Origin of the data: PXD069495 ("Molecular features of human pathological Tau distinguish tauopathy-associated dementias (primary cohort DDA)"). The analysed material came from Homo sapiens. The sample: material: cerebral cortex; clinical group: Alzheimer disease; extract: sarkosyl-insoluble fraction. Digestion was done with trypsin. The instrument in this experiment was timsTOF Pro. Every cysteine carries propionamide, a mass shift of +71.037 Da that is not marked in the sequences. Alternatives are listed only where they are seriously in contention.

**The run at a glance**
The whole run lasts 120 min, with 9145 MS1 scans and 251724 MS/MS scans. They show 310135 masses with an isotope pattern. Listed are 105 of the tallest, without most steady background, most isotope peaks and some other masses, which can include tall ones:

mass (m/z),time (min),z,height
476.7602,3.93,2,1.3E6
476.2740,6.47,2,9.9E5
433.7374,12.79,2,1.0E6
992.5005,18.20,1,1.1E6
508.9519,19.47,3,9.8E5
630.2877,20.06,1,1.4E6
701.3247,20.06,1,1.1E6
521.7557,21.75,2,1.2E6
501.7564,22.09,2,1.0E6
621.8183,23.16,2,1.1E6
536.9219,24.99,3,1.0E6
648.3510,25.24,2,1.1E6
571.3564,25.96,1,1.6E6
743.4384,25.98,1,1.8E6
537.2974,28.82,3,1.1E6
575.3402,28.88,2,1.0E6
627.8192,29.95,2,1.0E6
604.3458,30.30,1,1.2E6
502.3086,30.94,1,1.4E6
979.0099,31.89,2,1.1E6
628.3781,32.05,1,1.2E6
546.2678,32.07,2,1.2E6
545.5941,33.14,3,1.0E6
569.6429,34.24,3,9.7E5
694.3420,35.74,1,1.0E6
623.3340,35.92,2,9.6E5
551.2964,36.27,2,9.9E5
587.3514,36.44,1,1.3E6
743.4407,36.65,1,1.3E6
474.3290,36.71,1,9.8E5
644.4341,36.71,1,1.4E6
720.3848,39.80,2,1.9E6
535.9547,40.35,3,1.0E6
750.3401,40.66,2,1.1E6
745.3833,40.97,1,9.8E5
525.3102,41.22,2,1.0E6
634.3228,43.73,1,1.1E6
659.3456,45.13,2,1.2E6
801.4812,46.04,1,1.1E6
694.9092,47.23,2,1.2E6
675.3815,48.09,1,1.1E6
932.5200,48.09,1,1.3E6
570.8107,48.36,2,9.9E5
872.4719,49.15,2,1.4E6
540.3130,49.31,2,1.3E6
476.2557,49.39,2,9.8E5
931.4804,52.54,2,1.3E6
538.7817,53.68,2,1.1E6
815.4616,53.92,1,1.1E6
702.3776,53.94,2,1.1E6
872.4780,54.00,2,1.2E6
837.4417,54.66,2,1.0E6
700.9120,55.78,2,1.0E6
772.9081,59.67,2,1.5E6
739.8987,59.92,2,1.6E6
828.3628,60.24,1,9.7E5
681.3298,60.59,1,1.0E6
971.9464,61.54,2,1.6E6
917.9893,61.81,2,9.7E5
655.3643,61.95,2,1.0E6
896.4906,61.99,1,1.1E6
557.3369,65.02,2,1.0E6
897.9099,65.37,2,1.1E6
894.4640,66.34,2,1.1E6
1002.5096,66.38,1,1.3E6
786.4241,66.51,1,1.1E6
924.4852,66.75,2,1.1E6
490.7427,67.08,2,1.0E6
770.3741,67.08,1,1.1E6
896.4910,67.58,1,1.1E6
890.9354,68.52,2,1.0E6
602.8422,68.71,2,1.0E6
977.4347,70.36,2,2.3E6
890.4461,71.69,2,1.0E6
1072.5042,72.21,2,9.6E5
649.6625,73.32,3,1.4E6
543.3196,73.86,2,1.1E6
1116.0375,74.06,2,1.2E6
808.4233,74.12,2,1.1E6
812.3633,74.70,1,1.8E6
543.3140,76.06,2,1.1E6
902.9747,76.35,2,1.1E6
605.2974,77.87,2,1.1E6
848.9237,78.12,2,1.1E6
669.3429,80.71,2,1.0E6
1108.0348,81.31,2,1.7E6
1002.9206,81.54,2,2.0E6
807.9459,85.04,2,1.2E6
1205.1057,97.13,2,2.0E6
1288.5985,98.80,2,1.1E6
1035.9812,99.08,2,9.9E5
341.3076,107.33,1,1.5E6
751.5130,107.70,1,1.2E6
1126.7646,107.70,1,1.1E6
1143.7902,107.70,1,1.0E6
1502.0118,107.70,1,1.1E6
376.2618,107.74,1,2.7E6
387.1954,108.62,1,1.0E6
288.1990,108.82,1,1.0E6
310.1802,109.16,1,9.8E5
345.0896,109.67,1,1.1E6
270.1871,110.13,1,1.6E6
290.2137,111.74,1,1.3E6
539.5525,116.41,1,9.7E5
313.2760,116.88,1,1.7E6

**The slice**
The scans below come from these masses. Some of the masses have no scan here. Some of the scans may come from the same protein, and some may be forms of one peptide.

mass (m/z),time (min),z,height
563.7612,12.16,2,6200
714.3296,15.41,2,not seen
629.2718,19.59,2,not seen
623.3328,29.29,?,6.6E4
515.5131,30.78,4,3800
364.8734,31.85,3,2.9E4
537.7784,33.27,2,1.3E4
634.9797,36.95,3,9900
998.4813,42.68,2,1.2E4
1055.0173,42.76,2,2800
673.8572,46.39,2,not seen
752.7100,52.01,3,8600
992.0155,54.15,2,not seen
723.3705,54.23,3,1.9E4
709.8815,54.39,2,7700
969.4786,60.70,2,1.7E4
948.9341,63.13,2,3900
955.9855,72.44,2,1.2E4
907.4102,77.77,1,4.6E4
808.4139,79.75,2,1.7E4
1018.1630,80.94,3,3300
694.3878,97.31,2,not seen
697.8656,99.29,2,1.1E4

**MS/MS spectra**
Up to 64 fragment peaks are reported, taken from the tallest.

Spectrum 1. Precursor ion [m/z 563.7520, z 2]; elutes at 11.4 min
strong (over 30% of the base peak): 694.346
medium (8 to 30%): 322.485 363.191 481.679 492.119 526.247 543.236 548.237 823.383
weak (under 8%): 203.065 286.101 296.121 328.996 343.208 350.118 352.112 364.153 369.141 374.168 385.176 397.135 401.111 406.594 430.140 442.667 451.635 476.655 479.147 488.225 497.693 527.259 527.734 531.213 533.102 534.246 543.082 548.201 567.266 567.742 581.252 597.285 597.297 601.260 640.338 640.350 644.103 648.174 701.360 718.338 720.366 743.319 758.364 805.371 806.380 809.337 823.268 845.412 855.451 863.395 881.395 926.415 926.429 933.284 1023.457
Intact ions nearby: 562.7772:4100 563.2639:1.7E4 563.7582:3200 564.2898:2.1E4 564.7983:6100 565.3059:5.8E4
Matched peaks:
| m/z | ion |
|---|---|
| 203.065 | b2 |
| 286.101 | b3-18 |
| 363.191 | y3 |
| 526.247 | y4 |
| 548.237 | int. PAYSE |
| 597.285 | y5 |
| 694.346 | y6 |
| 805.371 | y7-18 |
| 823.383 | y7 |
Matches:
- DSTEPAYSEK (confidence 0.99)
Source protein: Elongation factor 1-alpha 2 (EEF1A2, Q05639)

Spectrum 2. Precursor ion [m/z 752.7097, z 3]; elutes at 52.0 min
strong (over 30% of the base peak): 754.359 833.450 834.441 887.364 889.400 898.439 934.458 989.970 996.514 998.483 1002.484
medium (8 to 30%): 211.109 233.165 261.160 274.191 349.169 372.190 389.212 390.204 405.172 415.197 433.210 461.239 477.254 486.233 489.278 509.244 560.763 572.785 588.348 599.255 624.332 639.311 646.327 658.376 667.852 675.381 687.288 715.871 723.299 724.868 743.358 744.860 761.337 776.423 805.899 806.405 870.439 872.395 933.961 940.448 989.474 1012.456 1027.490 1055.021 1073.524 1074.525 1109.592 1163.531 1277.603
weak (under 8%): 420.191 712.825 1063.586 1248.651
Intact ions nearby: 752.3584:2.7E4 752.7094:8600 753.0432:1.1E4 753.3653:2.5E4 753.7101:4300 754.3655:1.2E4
Matched peaks:
| m/z | ion |
|---|---|
| 233.165 | a2 |
| 261.160 | b2 |
| 274.191 | y2 |
| 372.190 | b3-18 |
| 390.204 | b3 |
| 420.191 | int. AGQY |
| 461.239 | b4 |
| 489.278 | y4 |
| 588.348 | y5 |
| 646.327 | b6 |
| 675.381 | y6 |
| 776.423 | y7 |
| 805.899 | y14^2+ |
| 806.405 | y14^2+ iso1 |
| 833.450 | y8 |
| 898.439 | y16^2+ |
| 933.961 | y17^2+ |
| 934.458 | y17^2+ iso1 |
| 989.474 | y18-18^2+ |
| 989.970 | y18-17^2+ |
| 996.514 | y9 |
| 998.483 | y18^2+ |
| 1055.021 | y19^2+ |
| 1109.592 | y10 |
Matches:
- FIEAGQYNSHLYGTSVQSVR (confidence 0.99)
Source protein: Disks large homolog 4 (DLG4, P78352)
Probable co-eluting peptide: EVGFALQEDQDVR, charge 2, m/z 753.37; its peaks: y3 389.212, b4 433.210, y7 889.400, y8 1002.484, y9 1073.524

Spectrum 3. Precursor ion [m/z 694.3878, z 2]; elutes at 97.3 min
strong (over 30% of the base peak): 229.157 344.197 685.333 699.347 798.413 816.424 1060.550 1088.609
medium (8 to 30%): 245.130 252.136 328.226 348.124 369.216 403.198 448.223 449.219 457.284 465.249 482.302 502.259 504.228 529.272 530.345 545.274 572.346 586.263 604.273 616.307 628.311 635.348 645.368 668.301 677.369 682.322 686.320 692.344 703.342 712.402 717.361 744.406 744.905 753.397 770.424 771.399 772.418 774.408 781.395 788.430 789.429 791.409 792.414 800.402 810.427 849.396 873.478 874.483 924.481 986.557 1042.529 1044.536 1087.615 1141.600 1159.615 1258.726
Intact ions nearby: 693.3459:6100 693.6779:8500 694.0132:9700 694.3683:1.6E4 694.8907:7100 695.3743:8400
Matched peaks:
| m/z | ion |
|---|---|
| 229.157 | y2 |
| 245.130 | int. PF |
| 328.226 | y3 |
| 344.197 | int. VPF |
| 369.216 | int. PATV |
| 448.223 | b4 |
| 457.284 | y4-18 |
| 545.274 | b5 |
| 572.346 | y5 |
| 616.307 | b6 |
| 699.347 | b7-18 |
| 717.361 | b7 |
| 788.430 | a8 |
| 798.413 | b8-18 |
| 816.424 | b8 |
| 1042.529 | b10-18 |
| 1060.550 | b10 |
| 1141.600 | b11-18 |
| 1159.615 | b11 |
Matches:
- IGYNPATVPFVPI (confidence 0.99)
Source protein: Elongation factor 1-alpha 2 (EEF1A2, Q05639)

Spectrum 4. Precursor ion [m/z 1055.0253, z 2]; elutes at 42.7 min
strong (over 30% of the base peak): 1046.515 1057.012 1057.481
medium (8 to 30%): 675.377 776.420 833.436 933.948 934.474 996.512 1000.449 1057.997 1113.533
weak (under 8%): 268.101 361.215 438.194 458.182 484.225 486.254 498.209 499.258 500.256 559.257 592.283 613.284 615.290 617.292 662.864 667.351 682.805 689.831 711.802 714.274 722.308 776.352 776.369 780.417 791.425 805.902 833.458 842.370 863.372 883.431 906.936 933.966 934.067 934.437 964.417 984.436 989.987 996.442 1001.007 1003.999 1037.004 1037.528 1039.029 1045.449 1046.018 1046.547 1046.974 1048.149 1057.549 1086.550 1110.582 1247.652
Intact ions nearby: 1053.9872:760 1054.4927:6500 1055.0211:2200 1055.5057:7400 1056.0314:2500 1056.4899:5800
Relative to scan 2, the neutral mass is about 147.07 Da lighter. Shared peaks include that scan's y6, y7, y8, y9, y14^2+ and y17^2+. Moved by the same mass: that scan's b6 to 499.258 (b5 here).
Matched peaks:
| m/z | ion |
|---|---|
| 361.215 | y3 |
| 499.258 | b5 |
| 667.351 | y12^2+ |
| 675.377 | y6 |
| 776.352 | b7 |
| 776.420 | y7 |
| 805.902 | y14^2+ |
| 833.458 | y8 |
| 933.966 | y17^2+ |
| 996.512 | y9 |
| 1000.449 | b9 |
| 1046.018 | precursor-18^2+ |
| 1046.515 | precursor-17^2+ |
| 1113.533 | b10 |
Matches:
- IEAGQYNSHLYGTSVQSVR (confidence 0.99)
Source protein: Disks large homolog 4 (DLG4, P78352)

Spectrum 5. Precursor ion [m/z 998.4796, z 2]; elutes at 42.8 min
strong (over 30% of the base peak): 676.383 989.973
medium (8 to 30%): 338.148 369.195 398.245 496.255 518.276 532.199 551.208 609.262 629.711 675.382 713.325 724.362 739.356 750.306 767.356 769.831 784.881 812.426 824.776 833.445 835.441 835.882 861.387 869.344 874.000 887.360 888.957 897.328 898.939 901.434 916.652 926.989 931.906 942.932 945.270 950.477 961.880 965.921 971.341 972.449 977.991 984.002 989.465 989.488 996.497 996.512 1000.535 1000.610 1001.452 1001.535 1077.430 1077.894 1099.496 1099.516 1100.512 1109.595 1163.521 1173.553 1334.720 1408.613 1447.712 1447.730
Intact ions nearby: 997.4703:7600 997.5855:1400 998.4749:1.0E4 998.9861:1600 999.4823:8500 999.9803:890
Compared with scan 4, the neutral mass is about 113.09 Da lighter. Shared peaks include that scan's y6, y8 and y9. Shifted by that mass: that scan's b9 to 887.360 (b8 here).
Matched peaks:
| m/z | ion |
|---|---|
| 532.199 | b5-17 |
| 675.382 | y6 |
| 724.362 | y13^2+ |
| 750.306 | b7 |
| 833.445 | y8 |
| 869.344 | b8-18 |
| 887.360 | b8 |
| 989.465 | precursor-18^2+ |
| 989.973 | precursor-17^2+ |
| 996.512 | y9 |
| 1109.595 | y10 |
| 1163.521 | b10 |
| 1408.613 | b13 |
| 1447.730 | y13 |
Matches:
- EAGQYNSHLYGTSVQSVR (confidence 0.85)
Source protein: Disks large homolog 4 (DLG4, P78352)

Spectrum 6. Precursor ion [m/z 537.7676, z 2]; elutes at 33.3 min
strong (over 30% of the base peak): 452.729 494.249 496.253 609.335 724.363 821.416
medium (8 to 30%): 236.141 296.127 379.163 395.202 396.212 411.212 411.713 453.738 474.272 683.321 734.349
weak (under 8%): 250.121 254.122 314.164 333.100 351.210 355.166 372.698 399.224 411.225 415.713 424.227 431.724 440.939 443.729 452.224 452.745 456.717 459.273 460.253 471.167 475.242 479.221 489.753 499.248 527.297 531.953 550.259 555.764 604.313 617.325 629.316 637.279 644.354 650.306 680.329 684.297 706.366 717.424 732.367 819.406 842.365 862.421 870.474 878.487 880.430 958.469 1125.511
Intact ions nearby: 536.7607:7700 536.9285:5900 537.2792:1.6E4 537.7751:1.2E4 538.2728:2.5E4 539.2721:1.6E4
Matched peaks:
| m/z | ion |
|---|---|
| 395.202 | b4 |
| 424.227 | a5 |
| 431.724 | y8-18^2+ |
| 452.224 | b5 |
| 680.329 | b7 |
| 862.421 | y8-18 |
| 880.430 | y8 |
Matches:
- GHVTGIDM[Oxidation]TK (confidence 0.70)
Source protein: Arsenite methyltransferase (AS3MT, Q9HBK9), if the peptide is right

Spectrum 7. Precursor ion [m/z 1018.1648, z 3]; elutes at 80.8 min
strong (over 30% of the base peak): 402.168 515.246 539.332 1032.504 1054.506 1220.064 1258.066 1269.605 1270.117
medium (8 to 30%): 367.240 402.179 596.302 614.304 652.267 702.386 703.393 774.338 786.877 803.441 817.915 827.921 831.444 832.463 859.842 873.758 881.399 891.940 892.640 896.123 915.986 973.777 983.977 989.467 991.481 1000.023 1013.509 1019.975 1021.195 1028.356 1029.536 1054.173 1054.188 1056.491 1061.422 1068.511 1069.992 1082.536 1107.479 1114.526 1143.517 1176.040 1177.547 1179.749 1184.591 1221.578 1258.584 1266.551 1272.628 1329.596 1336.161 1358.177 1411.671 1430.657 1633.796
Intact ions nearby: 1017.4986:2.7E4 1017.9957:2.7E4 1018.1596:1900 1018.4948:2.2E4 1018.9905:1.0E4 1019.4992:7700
Matched peaks:
| m/z | ion |
|---|---|
| 402.168 | b5 |
| 515.246 | b6 |
| 539.332 | y5 |
| 596.302 | b7-18 |
| 614.304 | b7 |
| 702.386 | y6 |
| 983.977 | y17^2+ |
| 989.467 | b10 |
| 1032.504 | y18^2+ |
| 1068.511 | b20^2+ |
| 1143.517 | b12 |
| 1176.040 | b22^2+ |
| 1220.064 | y21^2+ |
| 1269.605 | y22^2+ |
| 1270.117 | y22^2+ iso1 |
| 1430.657 | b27-18^2+ |
Matches:
- SGDAAIVEM[Oxidation]VPGKPMCVESFSQYPPLGR (confidence 0.90)
Source protein: Elongation factor 1-alpha 2 (EEF1A2, Q05639)

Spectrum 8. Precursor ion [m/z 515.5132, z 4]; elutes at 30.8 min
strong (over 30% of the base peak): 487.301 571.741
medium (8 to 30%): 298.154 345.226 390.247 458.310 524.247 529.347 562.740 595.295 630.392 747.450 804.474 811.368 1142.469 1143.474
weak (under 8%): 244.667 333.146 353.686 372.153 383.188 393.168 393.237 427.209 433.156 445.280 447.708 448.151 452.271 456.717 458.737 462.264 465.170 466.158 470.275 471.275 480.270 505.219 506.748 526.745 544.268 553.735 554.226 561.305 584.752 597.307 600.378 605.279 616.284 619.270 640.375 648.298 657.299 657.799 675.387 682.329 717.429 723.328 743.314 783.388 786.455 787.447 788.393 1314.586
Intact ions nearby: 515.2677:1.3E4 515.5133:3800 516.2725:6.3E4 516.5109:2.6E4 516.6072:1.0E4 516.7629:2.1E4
Matched peaks:
| m/z | ion |
|---|---|
| 298.154 | b5^2+ |
| 390.247 | y3 |
| 393.237 | b3 |
| 433.156 | int. DSET |
| 447.708 | b8-18^2+ |
| 452.271 | a4 |
| 456.717 | b8^2+ |
| 462.264 | b4-18 |
| 470.275 | y4-17 |
| 480.270 | b4 |
| 487.301 | y4 |
| 505.219 | b9-18^2+ |
| 562.740 | b10-18^2+ |
| 571.741 | b10^2+ |
| 595.295 | b5 |
| 600.378 | y5 |
| 619.270 | b11-18^2+ |
| 682.329 | b6 |
| 747.450 | y6 |
| 786.455 | y7-18 |
| 787.447 | y7-17 |
| 804.474 | y7 |
| 811.368 | b7 |
| 1142.469 | b10 |
| 1143.474 | b10 iso1 |
Matches:
- RVHSDSETDDIGFIPSKR (confidence 0.99)
Source protein: Disks large homolog 4 (DLG4, P78352)

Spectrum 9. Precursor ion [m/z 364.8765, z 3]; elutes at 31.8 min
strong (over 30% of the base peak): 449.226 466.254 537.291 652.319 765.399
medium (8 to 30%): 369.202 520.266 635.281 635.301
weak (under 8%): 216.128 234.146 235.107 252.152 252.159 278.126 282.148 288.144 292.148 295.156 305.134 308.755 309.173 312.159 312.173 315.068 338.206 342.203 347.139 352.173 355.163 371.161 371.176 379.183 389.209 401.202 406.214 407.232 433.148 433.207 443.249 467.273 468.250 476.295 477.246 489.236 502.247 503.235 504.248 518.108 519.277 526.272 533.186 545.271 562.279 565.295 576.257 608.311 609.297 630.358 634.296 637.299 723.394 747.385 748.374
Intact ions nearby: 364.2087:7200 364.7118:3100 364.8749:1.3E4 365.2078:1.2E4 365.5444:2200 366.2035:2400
Matched peaks:
| m/z | ion |
|---|---|
| 295.156 | y2-17 |
| 342.203 | int. IID |
| 352.173 | y3-17 |
| 369.202 | y3 |
| 443.249 | int. TIID |
| 449.226 | y4-17 |
| 466.254 | y4 |
| 520.266 | y5-17 |
| 537.291 | y5 |
| 652.319 | y6 |
| 747.385 | y7-18 |
| 748.374 | y7-17 |
| 765.399 | y7 |
Matches:
- ITIIDAPGHR (confidence 0.99)
Source protein: Elongation factor 1-alpha 2 (EEF1A2, Q05639)

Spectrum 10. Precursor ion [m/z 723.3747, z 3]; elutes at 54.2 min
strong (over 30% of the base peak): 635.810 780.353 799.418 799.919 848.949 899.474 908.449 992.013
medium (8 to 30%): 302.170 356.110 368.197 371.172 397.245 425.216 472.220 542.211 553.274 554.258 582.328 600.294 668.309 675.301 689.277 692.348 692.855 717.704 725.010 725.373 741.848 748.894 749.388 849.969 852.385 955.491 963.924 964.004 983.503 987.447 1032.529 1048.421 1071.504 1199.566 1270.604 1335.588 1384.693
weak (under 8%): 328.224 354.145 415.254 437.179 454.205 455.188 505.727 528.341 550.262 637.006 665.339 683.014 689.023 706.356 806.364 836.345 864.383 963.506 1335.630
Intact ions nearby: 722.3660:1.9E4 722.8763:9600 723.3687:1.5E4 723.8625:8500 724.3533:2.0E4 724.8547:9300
Matched peaks:
| m/z | ion |
|---|---|
| 302.170 | int. TVT |
| 328.224 | int. TII |
| 354.145 | b4-17 |
| 371.172 | b4 |
| 415.254 | int. TVTI |
| 425.216 | y3 |
| 454.205 | b5-18 |
| 455.188 | b5-17 |
| 472.220 | b5 |
| 553.274 | b6-18 |
| 554.258 | y4 |
| 600.294 | y9^2+ |
| 635.810 | y10^2+ |
| 692.348 | y11^2+ |
| 692.855 | y11^2+ iso1 |
| 717.704 | precursor-17^3+ |
| 748.894 | y12^2+ |
| 780.353 | y6 |
| 799.418 | y13^2+ |
| 799.919 | y13^2+ iso1 |
| 848.949 | y14^2+ |
| 899.474 | y15^2+ |
| 908.449 | y7 |
| 963.506 | y16^2+ |
| 964.004 | y16^2+ iso1 |
| 983.503 | y17-17^2+ |
| 992.013 | y17^2+ |
| 1071.504 | y8 |
| 1199.566 | y9 |
| 1270.604 | y10 |
Matches:
- NAGQTVTIIAQYKPEEYSR (confidence 0.99)
Source protein: Disks large homolog 4 (DLG4, P78352)

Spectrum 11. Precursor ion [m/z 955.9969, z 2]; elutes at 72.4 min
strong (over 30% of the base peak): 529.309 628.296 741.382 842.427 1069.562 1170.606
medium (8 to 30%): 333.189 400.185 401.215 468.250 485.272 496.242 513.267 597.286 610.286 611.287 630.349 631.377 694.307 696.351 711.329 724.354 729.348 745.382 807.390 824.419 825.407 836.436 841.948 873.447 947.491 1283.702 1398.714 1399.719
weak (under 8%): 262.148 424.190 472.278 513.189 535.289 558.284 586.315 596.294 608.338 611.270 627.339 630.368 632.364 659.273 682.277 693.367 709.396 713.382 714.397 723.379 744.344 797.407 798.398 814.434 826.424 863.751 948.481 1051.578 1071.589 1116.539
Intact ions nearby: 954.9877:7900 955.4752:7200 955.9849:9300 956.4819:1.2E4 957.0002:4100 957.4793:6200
Matched peaks:
| m/z | ion |
|---|---|
| 262.148 | y2 |
| 333.189 | y3 |
| 400.185 | b4 |
| 485.272 | a5 |
| 496.242 | b5-17 |
| 513.267 | b5 |
| 529.309 | y5 |
| 535.289 | y10^2+ |
| 610.286 | b6-18 |
| 611.270 | b6-17 |
| 628.296 | b6 |
| 630.349 | y6 |
| 713.382 | a7 |
| 723.379 | b7-18 |
| 724.354 | b7-17 |
| 741.382 | b7 |
| 745.382 | y7 |
| 814.434 | a8 |
| 824.419 | b8-18 |
| 825.407 | b8-17 |
| 841.948 | y16^2+ |
| 842.427 | b8 |
| 873.447 | y8 |
| 947.491 | precursor-17^2+ |
| 1069.562 | y10 |
| 1170.606 | y11 |
| 1283.702 | y12 |
| 1398.714 | y13 |
| 1399.719 | y13 iso1 |
Matches:
- DLNGIDLTPVQDTPVASR (confidence 0.99)
Source protein: Axin interactor, dorsalization-associated protein (AIDA, Q96BJ3)

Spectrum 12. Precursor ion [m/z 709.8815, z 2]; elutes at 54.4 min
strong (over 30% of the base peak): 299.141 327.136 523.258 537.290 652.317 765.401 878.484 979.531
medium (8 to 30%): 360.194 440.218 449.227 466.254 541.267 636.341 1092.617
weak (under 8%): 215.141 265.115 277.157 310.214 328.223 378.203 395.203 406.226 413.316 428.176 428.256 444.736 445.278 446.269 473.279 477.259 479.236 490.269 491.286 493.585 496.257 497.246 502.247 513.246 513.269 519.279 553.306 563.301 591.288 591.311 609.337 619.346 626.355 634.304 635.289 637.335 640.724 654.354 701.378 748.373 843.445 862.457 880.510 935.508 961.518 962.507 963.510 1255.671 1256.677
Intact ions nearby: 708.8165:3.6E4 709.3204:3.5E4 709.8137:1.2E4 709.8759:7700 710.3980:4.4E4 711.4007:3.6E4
Relative to scan 9, this peptide measures about 326.14 Da heavier. Shared peaks include scan 9's y4, y5, y6 and y7.
Matched peaks:
| m/z | ion |
|---|---|
| 215.141 | int. IT |
| 277.157 | int. YI |
| 299.141 | a2 |
| 310.214 | int. ITI-18 |
| 327.136 | b2 |
| 328.223 | int. ITI |
| 360.194 | int. YIT-18 |
| 378.203 | int. YIT |
| 440.218 | b3 |
| 449.227 | y4-17 |
| 466.254 | y4 |
| 490.269 | y9^2+ |
| 491.286 | int. YITI |
| 513.269 | a4 |
| 523.258 | b4-18 |
| 537.290 | y5 |
| 541.267 | b4 |
| 626.355 | a5 |
| 634.304 | y6-18 |
| 635.289 | y6-17 |
| 636.341 | b5-18 |
| 652.317 | y6 |
| 654.354 | b5 |
| 748.373 | y7-17 |
| 765.401 | y7 |
| 878.484 | y8 |
| 961.518 | y9-18 |
| 962.507 | y9-17 |
| 963.510 | y9-17 iso1 |
| 979.531 | y9 |
| 1092.617 | y10 |
| 1255.671 | y11 |
Matches:
- YYITIIDAPGHR (confidence 0.99)
Source protein: Elongation factor 1-alpha 2 (EEF1A2, Q05639)

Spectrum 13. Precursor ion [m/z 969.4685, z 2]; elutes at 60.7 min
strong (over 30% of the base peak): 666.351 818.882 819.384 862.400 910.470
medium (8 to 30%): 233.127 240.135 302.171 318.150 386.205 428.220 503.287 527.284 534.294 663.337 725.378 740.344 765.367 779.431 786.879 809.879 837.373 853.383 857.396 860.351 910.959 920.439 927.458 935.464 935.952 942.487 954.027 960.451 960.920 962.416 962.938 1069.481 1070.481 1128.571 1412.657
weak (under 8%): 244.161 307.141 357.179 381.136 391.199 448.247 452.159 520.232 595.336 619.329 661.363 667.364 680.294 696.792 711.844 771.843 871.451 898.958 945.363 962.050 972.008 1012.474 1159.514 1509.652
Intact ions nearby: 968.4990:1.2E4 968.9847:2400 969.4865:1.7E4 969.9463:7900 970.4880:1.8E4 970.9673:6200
Matched peaks:
| m/z | ion |
|---|---|
| 302.171 | b3 |
| 386.205 | y3-18 |
| 391.199 | int. YVQ |
| 503.287 | y4 |
| 663.337 | b6 |
| 666.351 | y5 |
| 779.431 | y6 |
| 809.879 | y13-18^2+ |
| 818.882 | y13^2+ |
| 819.384 | y13^2+ iso1 |
| 853.383 | y14-18^2+ |
| 862.400 | y14^2+ |
| 942.487 | y7 |
| 960.451 | precursor-18^2+ |
| 1128.571 | y9 |
| 1159.514 | b10 |
Matches:
- TISPYTM[Oxidation]EGYLYVQEK (confidence 0.99)
Source protein: Rho GTPase-activating protein 26 (ARHGAP26, Q9UNA1)
Probable co-eluting peptide: NLEAVETLGSTSTICSDK, charge 2, m/z 969.97; its peaks: b3 357.179, b5 527.284, y10 1069.481, y13 1412.657

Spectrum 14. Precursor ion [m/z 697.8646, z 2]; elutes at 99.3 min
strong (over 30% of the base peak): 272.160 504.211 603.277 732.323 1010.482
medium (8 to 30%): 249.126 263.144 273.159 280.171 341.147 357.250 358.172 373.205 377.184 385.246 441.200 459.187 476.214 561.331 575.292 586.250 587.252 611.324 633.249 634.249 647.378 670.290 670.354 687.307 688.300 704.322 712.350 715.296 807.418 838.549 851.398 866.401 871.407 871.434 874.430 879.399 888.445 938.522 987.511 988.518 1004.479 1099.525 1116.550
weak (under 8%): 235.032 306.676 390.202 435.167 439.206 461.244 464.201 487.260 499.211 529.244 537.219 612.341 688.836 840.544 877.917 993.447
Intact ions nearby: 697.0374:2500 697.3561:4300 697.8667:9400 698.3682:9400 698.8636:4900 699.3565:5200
Matched peaks:
| m/z | ion |
|---|---|
| 272.160 | b3 |
| 341.147 | int. PEN |
| 357.250 | a4 |
| 377.184 | int. NYV |
| 385.246 | b4 |
| 390.202 | y3-18 |
| 504.211 | int. PENY |
| 603.277 | int. PENYV |
| 670.354 | y5 |
| 732.323 | int. PENYVE |
| 871.407 | b8-17 |
| 888.445 | b8 |
| 987.511 | b9 |
| 988.518 | b9 iso1 |
| 993.447 | y8-17 |
| 1010.482 | y8 |
| 1099.525 | b10-17 |
| 1116.550 | b10 |
Matches:
- TGLIPENYVEFL (confidence 0.99)
Source protein: Rho GTPase-activating protein 26 (ARHGAP26, Q9UNA1)

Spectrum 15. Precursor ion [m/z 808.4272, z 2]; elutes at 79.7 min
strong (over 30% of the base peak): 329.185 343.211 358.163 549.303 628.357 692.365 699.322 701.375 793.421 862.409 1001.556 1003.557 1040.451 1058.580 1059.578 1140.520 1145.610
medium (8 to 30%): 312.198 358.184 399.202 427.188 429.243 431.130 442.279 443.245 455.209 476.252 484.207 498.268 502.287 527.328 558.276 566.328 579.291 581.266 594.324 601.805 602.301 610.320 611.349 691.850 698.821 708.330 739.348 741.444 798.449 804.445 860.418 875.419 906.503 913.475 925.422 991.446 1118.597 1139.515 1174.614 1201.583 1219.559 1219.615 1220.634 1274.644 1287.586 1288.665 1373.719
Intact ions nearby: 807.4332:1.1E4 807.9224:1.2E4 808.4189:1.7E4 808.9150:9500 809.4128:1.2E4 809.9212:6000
Matched peaks:
| m/z | ion |
|---|---|
| 343.211 | y3 |
| 358.163 | b3 |
| 442.279 | y4 |
| 558.276 | b5 |
| 628.357 | y5 |
| 741.444 | y6 |
| 875.419 | b8 |
| 1001.556 | y8 |
| 1058.580 | y9 |
| 1059.578 | y9 iso1 |
| 1145.610 | y10 |
| 1373.719 | y12 |
Matches:
- IEDLSGPYIWVPAR (confidence 0.99)
Source protein: Disks large homolog 4 (DLG4, P78352)

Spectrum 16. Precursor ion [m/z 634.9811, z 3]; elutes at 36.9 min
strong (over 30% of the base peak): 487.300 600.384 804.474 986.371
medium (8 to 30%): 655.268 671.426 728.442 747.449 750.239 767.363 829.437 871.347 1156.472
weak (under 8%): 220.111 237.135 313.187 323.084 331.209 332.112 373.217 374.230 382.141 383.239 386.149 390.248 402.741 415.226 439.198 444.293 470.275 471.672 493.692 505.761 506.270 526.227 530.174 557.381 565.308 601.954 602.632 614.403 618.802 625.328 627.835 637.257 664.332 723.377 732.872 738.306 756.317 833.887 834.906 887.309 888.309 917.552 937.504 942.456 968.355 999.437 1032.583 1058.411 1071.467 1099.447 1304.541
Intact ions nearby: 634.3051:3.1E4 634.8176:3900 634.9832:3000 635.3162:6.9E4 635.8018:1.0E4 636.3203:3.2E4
Against scan 8, the neutral mass is about 156.10 Da lighter. Shared peaks include that scan's y3, y4, y5, y6 and y7. Moved by the same mass: scan 8's b3 to 237.135 (b2 here), b5 to 439.198 (b4 here), b6 to 526.227 (b5 here), b7 to 655.268 (b6 here), b10 to 986.371 (b9 here).
Matched peaks:
| m/z | ion |
|---|---|
| 237.135 | b2 |
| 313.187 | int. PSK |
| 332.112 | int. DSE |
| 373.217 | y3-17 |
| 374.230 | y6^2+ |
| 390.248 | y3 |
| 402.741 | y7^2+ |
| 439.198 | b4 |
| 470.275 | y4-17 |
| 487.300 | y4 |
| 493.692 | b9^2+ |
| 526.227 | b5 |
| 565.308 | y10-18^2+ |
| 600.384 | y5 |
| 601.954 | y16^3+ |
| 637.257 | b6-18 |
| 655.268 | b6 |
| 732.872 | y13^2+ |
| 738.306 | b7-18 |
| 747.449 | y6 |
| 756.317 | b7 |
| 804.474 | y7 |
| 871.347 | b8 |
| 917.552 | y8 |
| 968.355 | b9-18 |
| 986.371 | b9 |
| 1032.583 | y9 |
| 1071.467 | a10 |
| 1099.447 | b10 |
| 1156.472 | b11 |
Matches:
- VHSDSETDDIGFIPSKR (confidence 0.99)
Source protein: Disks large homolog 4 (DLG4, P78352)

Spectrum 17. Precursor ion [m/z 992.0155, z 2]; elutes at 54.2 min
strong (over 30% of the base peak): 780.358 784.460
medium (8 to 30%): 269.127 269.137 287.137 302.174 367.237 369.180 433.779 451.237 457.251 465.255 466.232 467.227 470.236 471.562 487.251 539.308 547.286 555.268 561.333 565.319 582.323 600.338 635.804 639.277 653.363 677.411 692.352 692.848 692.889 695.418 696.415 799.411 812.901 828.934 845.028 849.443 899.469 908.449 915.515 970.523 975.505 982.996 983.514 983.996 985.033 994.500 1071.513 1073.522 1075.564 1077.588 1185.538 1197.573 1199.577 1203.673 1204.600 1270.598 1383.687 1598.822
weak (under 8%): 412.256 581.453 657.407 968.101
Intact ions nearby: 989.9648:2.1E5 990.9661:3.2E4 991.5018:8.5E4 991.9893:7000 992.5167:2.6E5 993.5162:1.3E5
Compared with scan 10, the neutral mass is about 185.09 Da lighter. Shared peaks include scan 10's y7, y8, y9, y10, y10^2+, y11^2+, y13^2+ and y15^2+. Shifted by that mass: scan 10's b5 to 287.137 (b3 here).
Matched peaks:
| m/z | ion |
|---|---|
| 269.127 | b3-18 |
| 287.137 | b3 |
| 302.174 | int. TVT |
| 369.180 | b4-17 |
| 487.251 | b5 |
| 582.323 | b6-18 |
| 600.338 | b6 |
| 635.804 | y10^2+ |
| 692.352 | y11^2+ |
| 692.848 | y11^2+ iso1 |
| 695.418 | b7-18 |
| 780.358 | y6 |
| 784.460 | b8 |
| 799.411 | y13^2+ |
| 899.469 | y15^2+ |
| 908.449 | y7 |
| 982.996 | precursor-18^2+ |
| 983.514 | precursor-17^2+ |
| 1071.513 | y8 |
| 1075.564 | b10 |
| 1199.577 | y9 |
| 1203.673 | b11 |
| 1270.598 | y10 |
| 1383.687 | y11 |
Matches:
- GQTVTIIAQYKPEEYSR (confidence 0.99)
Source protein: Disks large homolog 4 (DLG4, P78352)

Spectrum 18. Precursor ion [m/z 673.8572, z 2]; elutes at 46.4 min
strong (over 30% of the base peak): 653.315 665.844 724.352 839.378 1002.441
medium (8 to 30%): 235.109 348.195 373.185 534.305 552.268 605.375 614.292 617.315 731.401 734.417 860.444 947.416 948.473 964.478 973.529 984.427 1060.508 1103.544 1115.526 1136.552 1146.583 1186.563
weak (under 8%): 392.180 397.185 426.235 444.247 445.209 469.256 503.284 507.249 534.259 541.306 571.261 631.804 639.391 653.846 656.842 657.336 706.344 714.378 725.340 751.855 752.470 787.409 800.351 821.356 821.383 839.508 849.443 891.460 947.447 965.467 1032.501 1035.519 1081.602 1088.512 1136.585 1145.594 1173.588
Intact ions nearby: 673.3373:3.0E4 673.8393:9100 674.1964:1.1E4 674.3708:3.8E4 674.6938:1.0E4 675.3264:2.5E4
Matched peaks:
| m/z | ion |
|---|---|
| 617.315 | y12^2+ |
| 891.460 | y8 |
| 948.473 | y9 |
| 1035.519 | y10 |
| 1136.552 | y11 |
Matches:
- LPTSGGCSALELK (confidence 0.90)
Source protein: Arsenite methyltransferase (AS3MT, Q9HBK9)
Probable co-eluting peptide: NIRDDEGFIIR, charge 2, m/z 674.36; its peaks: y5 605.375, b5 614.292, y6 734.417, b7 800.351, y7 849.443, b8 947.416, y8 964.478, b9 1060.508, b10 1173.588

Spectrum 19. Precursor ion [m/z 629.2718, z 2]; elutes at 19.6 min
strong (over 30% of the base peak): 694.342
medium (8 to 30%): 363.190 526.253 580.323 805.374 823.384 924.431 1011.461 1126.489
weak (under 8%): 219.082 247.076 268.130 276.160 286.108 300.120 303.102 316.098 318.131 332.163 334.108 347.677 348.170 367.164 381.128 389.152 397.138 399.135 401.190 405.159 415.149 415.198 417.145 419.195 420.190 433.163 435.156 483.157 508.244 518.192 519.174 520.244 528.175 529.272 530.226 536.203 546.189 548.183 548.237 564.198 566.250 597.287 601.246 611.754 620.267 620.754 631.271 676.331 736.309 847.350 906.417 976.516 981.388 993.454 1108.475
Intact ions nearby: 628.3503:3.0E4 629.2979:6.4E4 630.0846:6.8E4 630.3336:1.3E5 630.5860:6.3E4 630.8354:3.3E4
Relative to scan 1, this peptide measures about 131.04 Da heavier. Recurring here: that scan's y3, y4, y5, y6 and y7. Shifted by that mass: scan 1's b2 to 334.108 (b3 here).
Matched peaks:
| m/z | ion |
|---|---|
| 219.082 | a2 |
| 247.076 | b2 |
| 276.160 | y2 |
| 300.120 | int. STE-18 |
| 316.098 | b3-18 |
| 318.131 | int. STE |
| 332.163 | int. PAY |
| 334.108 | b3 |
| 347.677 | y6^2+ |
| 363.190 | y3 |
| 417.145 | b4-18 |
| 419.195 | int. PAYS |
| 435.156 | b4 |
| 508.244 | y4-18 |
| 526.253 | y4 |
| 536.203 | a5 |
| 546.189 | b5-18 |
| 548.237 | int. PAYSE |
| 564.198 | b5 |
| 597.287 | y5 |
| 620.267 | precursor-18^2+ |
| 620.754 | precursor-17^2+ |
| 676.331 | y6-18 |
| 694.342 | y6 |
| 805.374 | y7-18 |
| 823.384 | y7 |
| 906.417 | y8-18 |
| 924.431 | y8 |
| 993.454 | y9-18 |
| 1011.461 | y9 |
| 1108.475 | y10-18 |
| 1126.489 | y10 |
Matches:
- MDSTEPAYSEK (confidence 0.99)
Source protein: Elongation factor 1-alpha 2 (EEF1A2, Q05639)

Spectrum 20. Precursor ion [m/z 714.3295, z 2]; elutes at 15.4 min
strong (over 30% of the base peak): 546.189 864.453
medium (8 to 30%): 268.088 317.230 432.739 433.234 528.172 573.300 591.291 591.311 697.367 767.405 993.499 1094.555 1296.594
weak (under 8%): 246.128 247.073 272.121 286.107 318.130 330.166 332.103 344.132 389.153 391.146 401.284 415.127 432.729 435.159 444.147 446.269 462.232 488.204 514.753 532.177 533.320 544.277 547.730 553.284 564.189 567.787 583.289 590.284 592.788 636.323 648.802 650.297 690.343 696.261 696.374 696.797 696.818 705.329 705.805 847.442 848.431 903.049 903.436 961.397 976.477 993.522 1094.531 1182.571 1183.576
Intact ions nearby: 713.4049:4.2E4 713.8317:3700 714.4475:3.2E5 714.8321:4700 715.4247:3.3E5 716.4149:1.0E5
Relative to scan 19, the neutral mass is about 170.12 Da heavier. The peaks in common include that scan's b2, b4 and b5. Shifted by that mass, divided by the ion's charge: that scan's y2 to 446.269 (y3 here), y4 to 696.374 (y5 here), y5 to 767.405 (y6 here), y6 to 864.453 (y7 here), y6^2+ to 432.729 (y7^2+ here).
Matched peaks:
| m/z | ion |
|---|---|
| 247.073 | b2 |
| 317.230 | y2 |
| 318.130 | int. STE |
| 432.729 | y7^2+ |
| 435.159 | b4 |
| 446.269 | y3 |
| 546.189 | b5-18 |
| 564.189 | b5 |
| 591.291 | y10^2+ |
| 648.802 | y11^2+ |
| 690.343 | int. PAYSEK[Methyl] |
| 696.374 | y5 |
| 705.329 | precursor-18^2+ |
| 705.805 | precursor-17^2+ |
| 767.405 | y6 |
| 847.442 | y7-17 |
| 864.453 | y7 |
| 976.477 | y8-17 |
| 993.499 | y8 |
| 1094.555 | y9 |
| 1296.594 | y11 |
Matches:
- MDSTEPAYSEK[Methyl]R (confidence 0.75)
- MDSTEPAYSEKR[Methyl] (confidence 0.10)
- MDSTEPAYSE[Methyl]KR (confidence 0.05)
Localization is not certain.
Source protein: Elongation factor 1-alpha 2 (EEF1A2, Q05639)

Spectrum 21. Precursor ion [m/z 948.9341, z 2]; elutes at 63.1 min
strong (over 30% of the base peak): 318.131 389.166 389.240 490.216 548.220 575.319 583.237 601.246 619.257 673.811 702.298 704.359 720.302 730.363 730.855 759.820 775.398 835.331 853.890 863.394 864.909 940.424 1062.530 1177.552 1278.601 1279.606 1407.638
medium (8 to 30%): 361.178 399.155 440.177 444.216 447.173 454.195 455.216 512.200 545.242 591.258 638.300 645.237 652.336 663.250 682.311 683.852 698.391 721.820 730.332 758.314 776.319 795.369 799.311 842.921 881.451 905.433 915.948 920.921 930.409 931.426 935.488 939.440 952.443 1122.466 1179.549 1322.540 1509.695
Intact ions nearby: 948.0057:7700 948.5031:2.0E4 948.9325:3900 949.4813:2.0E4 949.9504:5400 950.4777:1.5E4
Matched peaks:
| m/z | ion |
|---|---|
| 318.131 | int. SET |
| 389.166 | b4 |
| 389.240 | y3 |
| 447.173 | int. SETE |
| 490.216 | b5 |
| 575.319 | y4 |
| 591.258 | a6 |
| 601.246 | b6-18 |
| 619.257 | b6 |
| 702.298 | b7-18 |
| 704.359 | y5 |
| 720.302 | b7 |
| 775.398 | y6 |
| 835.331 | b8 |
| 853.890 | y14-18^2+ |
| 930.409 | b9-18 |
| 931.426 | y7-18 |
| 940.424 | precursor-17^2+ |
| 1062.530 | y8 |
| 1122.466 | b10 |
| 1177.552 | y9 |
| 1278.601 | y10 |
| 1322.540 | b12 |
| 1407.638 | y11 |
Matches:
- TASETETDICAEWEIK (confidence 0.99)
Source protein: Rho GTPase-activating protein 26 (ARHGAP26, Q9UNA1)

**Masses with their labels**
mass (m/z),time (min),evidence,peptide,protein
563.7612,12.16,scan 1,DSTEPAYSEK,EEF1A2
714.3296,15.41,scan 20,MDSTEPAYSEK[Methyl]R (site uncertain),EEF1A2
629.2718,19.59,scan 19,MDSTEPAYSEK,EEF1A2
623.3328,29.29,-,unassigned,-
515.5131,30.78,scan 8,RVHSDSETDDIGFIPSKR,DLG4
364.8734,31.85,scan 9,ITIIDAPGHR,EEF1A2
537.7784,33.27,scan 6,GHVTGIDM[Oxidation]TK (uncertain),"AS3MT, if the peptide is right"
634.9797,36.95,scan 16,VHSDSETDDIGFIPSKR,DLG4
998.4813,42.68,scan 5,EAGQYNSHLYGTSVQSVR,DLG4
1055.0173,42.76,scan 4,IEAGQYNSHLYGTSVQSVR,DLG4
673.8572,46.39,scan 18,LPTSGGCSALELK,AS3MT
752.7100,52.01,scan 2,FIEAGQYNSHLYGTSVQSVR,DLG4
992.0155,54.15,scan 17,GQTVTIIAQYKPEEYSR,DLG4
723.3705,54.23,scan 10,NAGQTVTIIAQYKPEEYSR,DLG4
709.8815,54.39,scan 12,YYITIIDAPGHR,EEF1A2
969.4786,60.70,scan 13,TISPYTM[Oxidation]EGYLYVQEK,ARHGAP26
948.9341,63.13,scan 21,TASETETDICAEWEIK,ARHGAP26
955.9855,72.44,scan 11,DLNGIDLTPVQDTPVASR,AIDA
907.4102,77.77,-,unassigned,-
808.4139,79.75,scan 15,IEDLSGPYIWVPAR,DLG4
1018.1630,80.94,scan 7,SGDAAIVEM[Oxidation]VPGKPMCVESFSQYPPLGR,EEF1A2
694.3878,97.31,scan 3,IGYNPATVPFVPI,EEF1A2
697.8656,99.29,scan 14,TGLIPENYVEFL,ARHGAP26

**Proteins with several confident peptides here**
- Scans 1, 3, 7, 9, 12, 19 and 20: 7 peptides of Elongation factor 1-alpha 2 (EEF1A2, Q05639). These scans cover residues 85-96, 155-166, 181-193 and 396-423 of its 463 residues.
- Scans 2, 4, 5, 8, 10, 15, 16 and 17: 8 peptides of Disks large homolog 4 (DLG4, P78352). These scans cover residues 381-399, 475-492, 598-617 and 708-721 of its 724 residues.
- Scans 13, 14 and 21: 3 peptides of Rho GTPase-activating protein 26 (ARHGAP26, Q9UNA1). These scans cover residues 262-277, 432-447 and 803-814 of its 814 residues.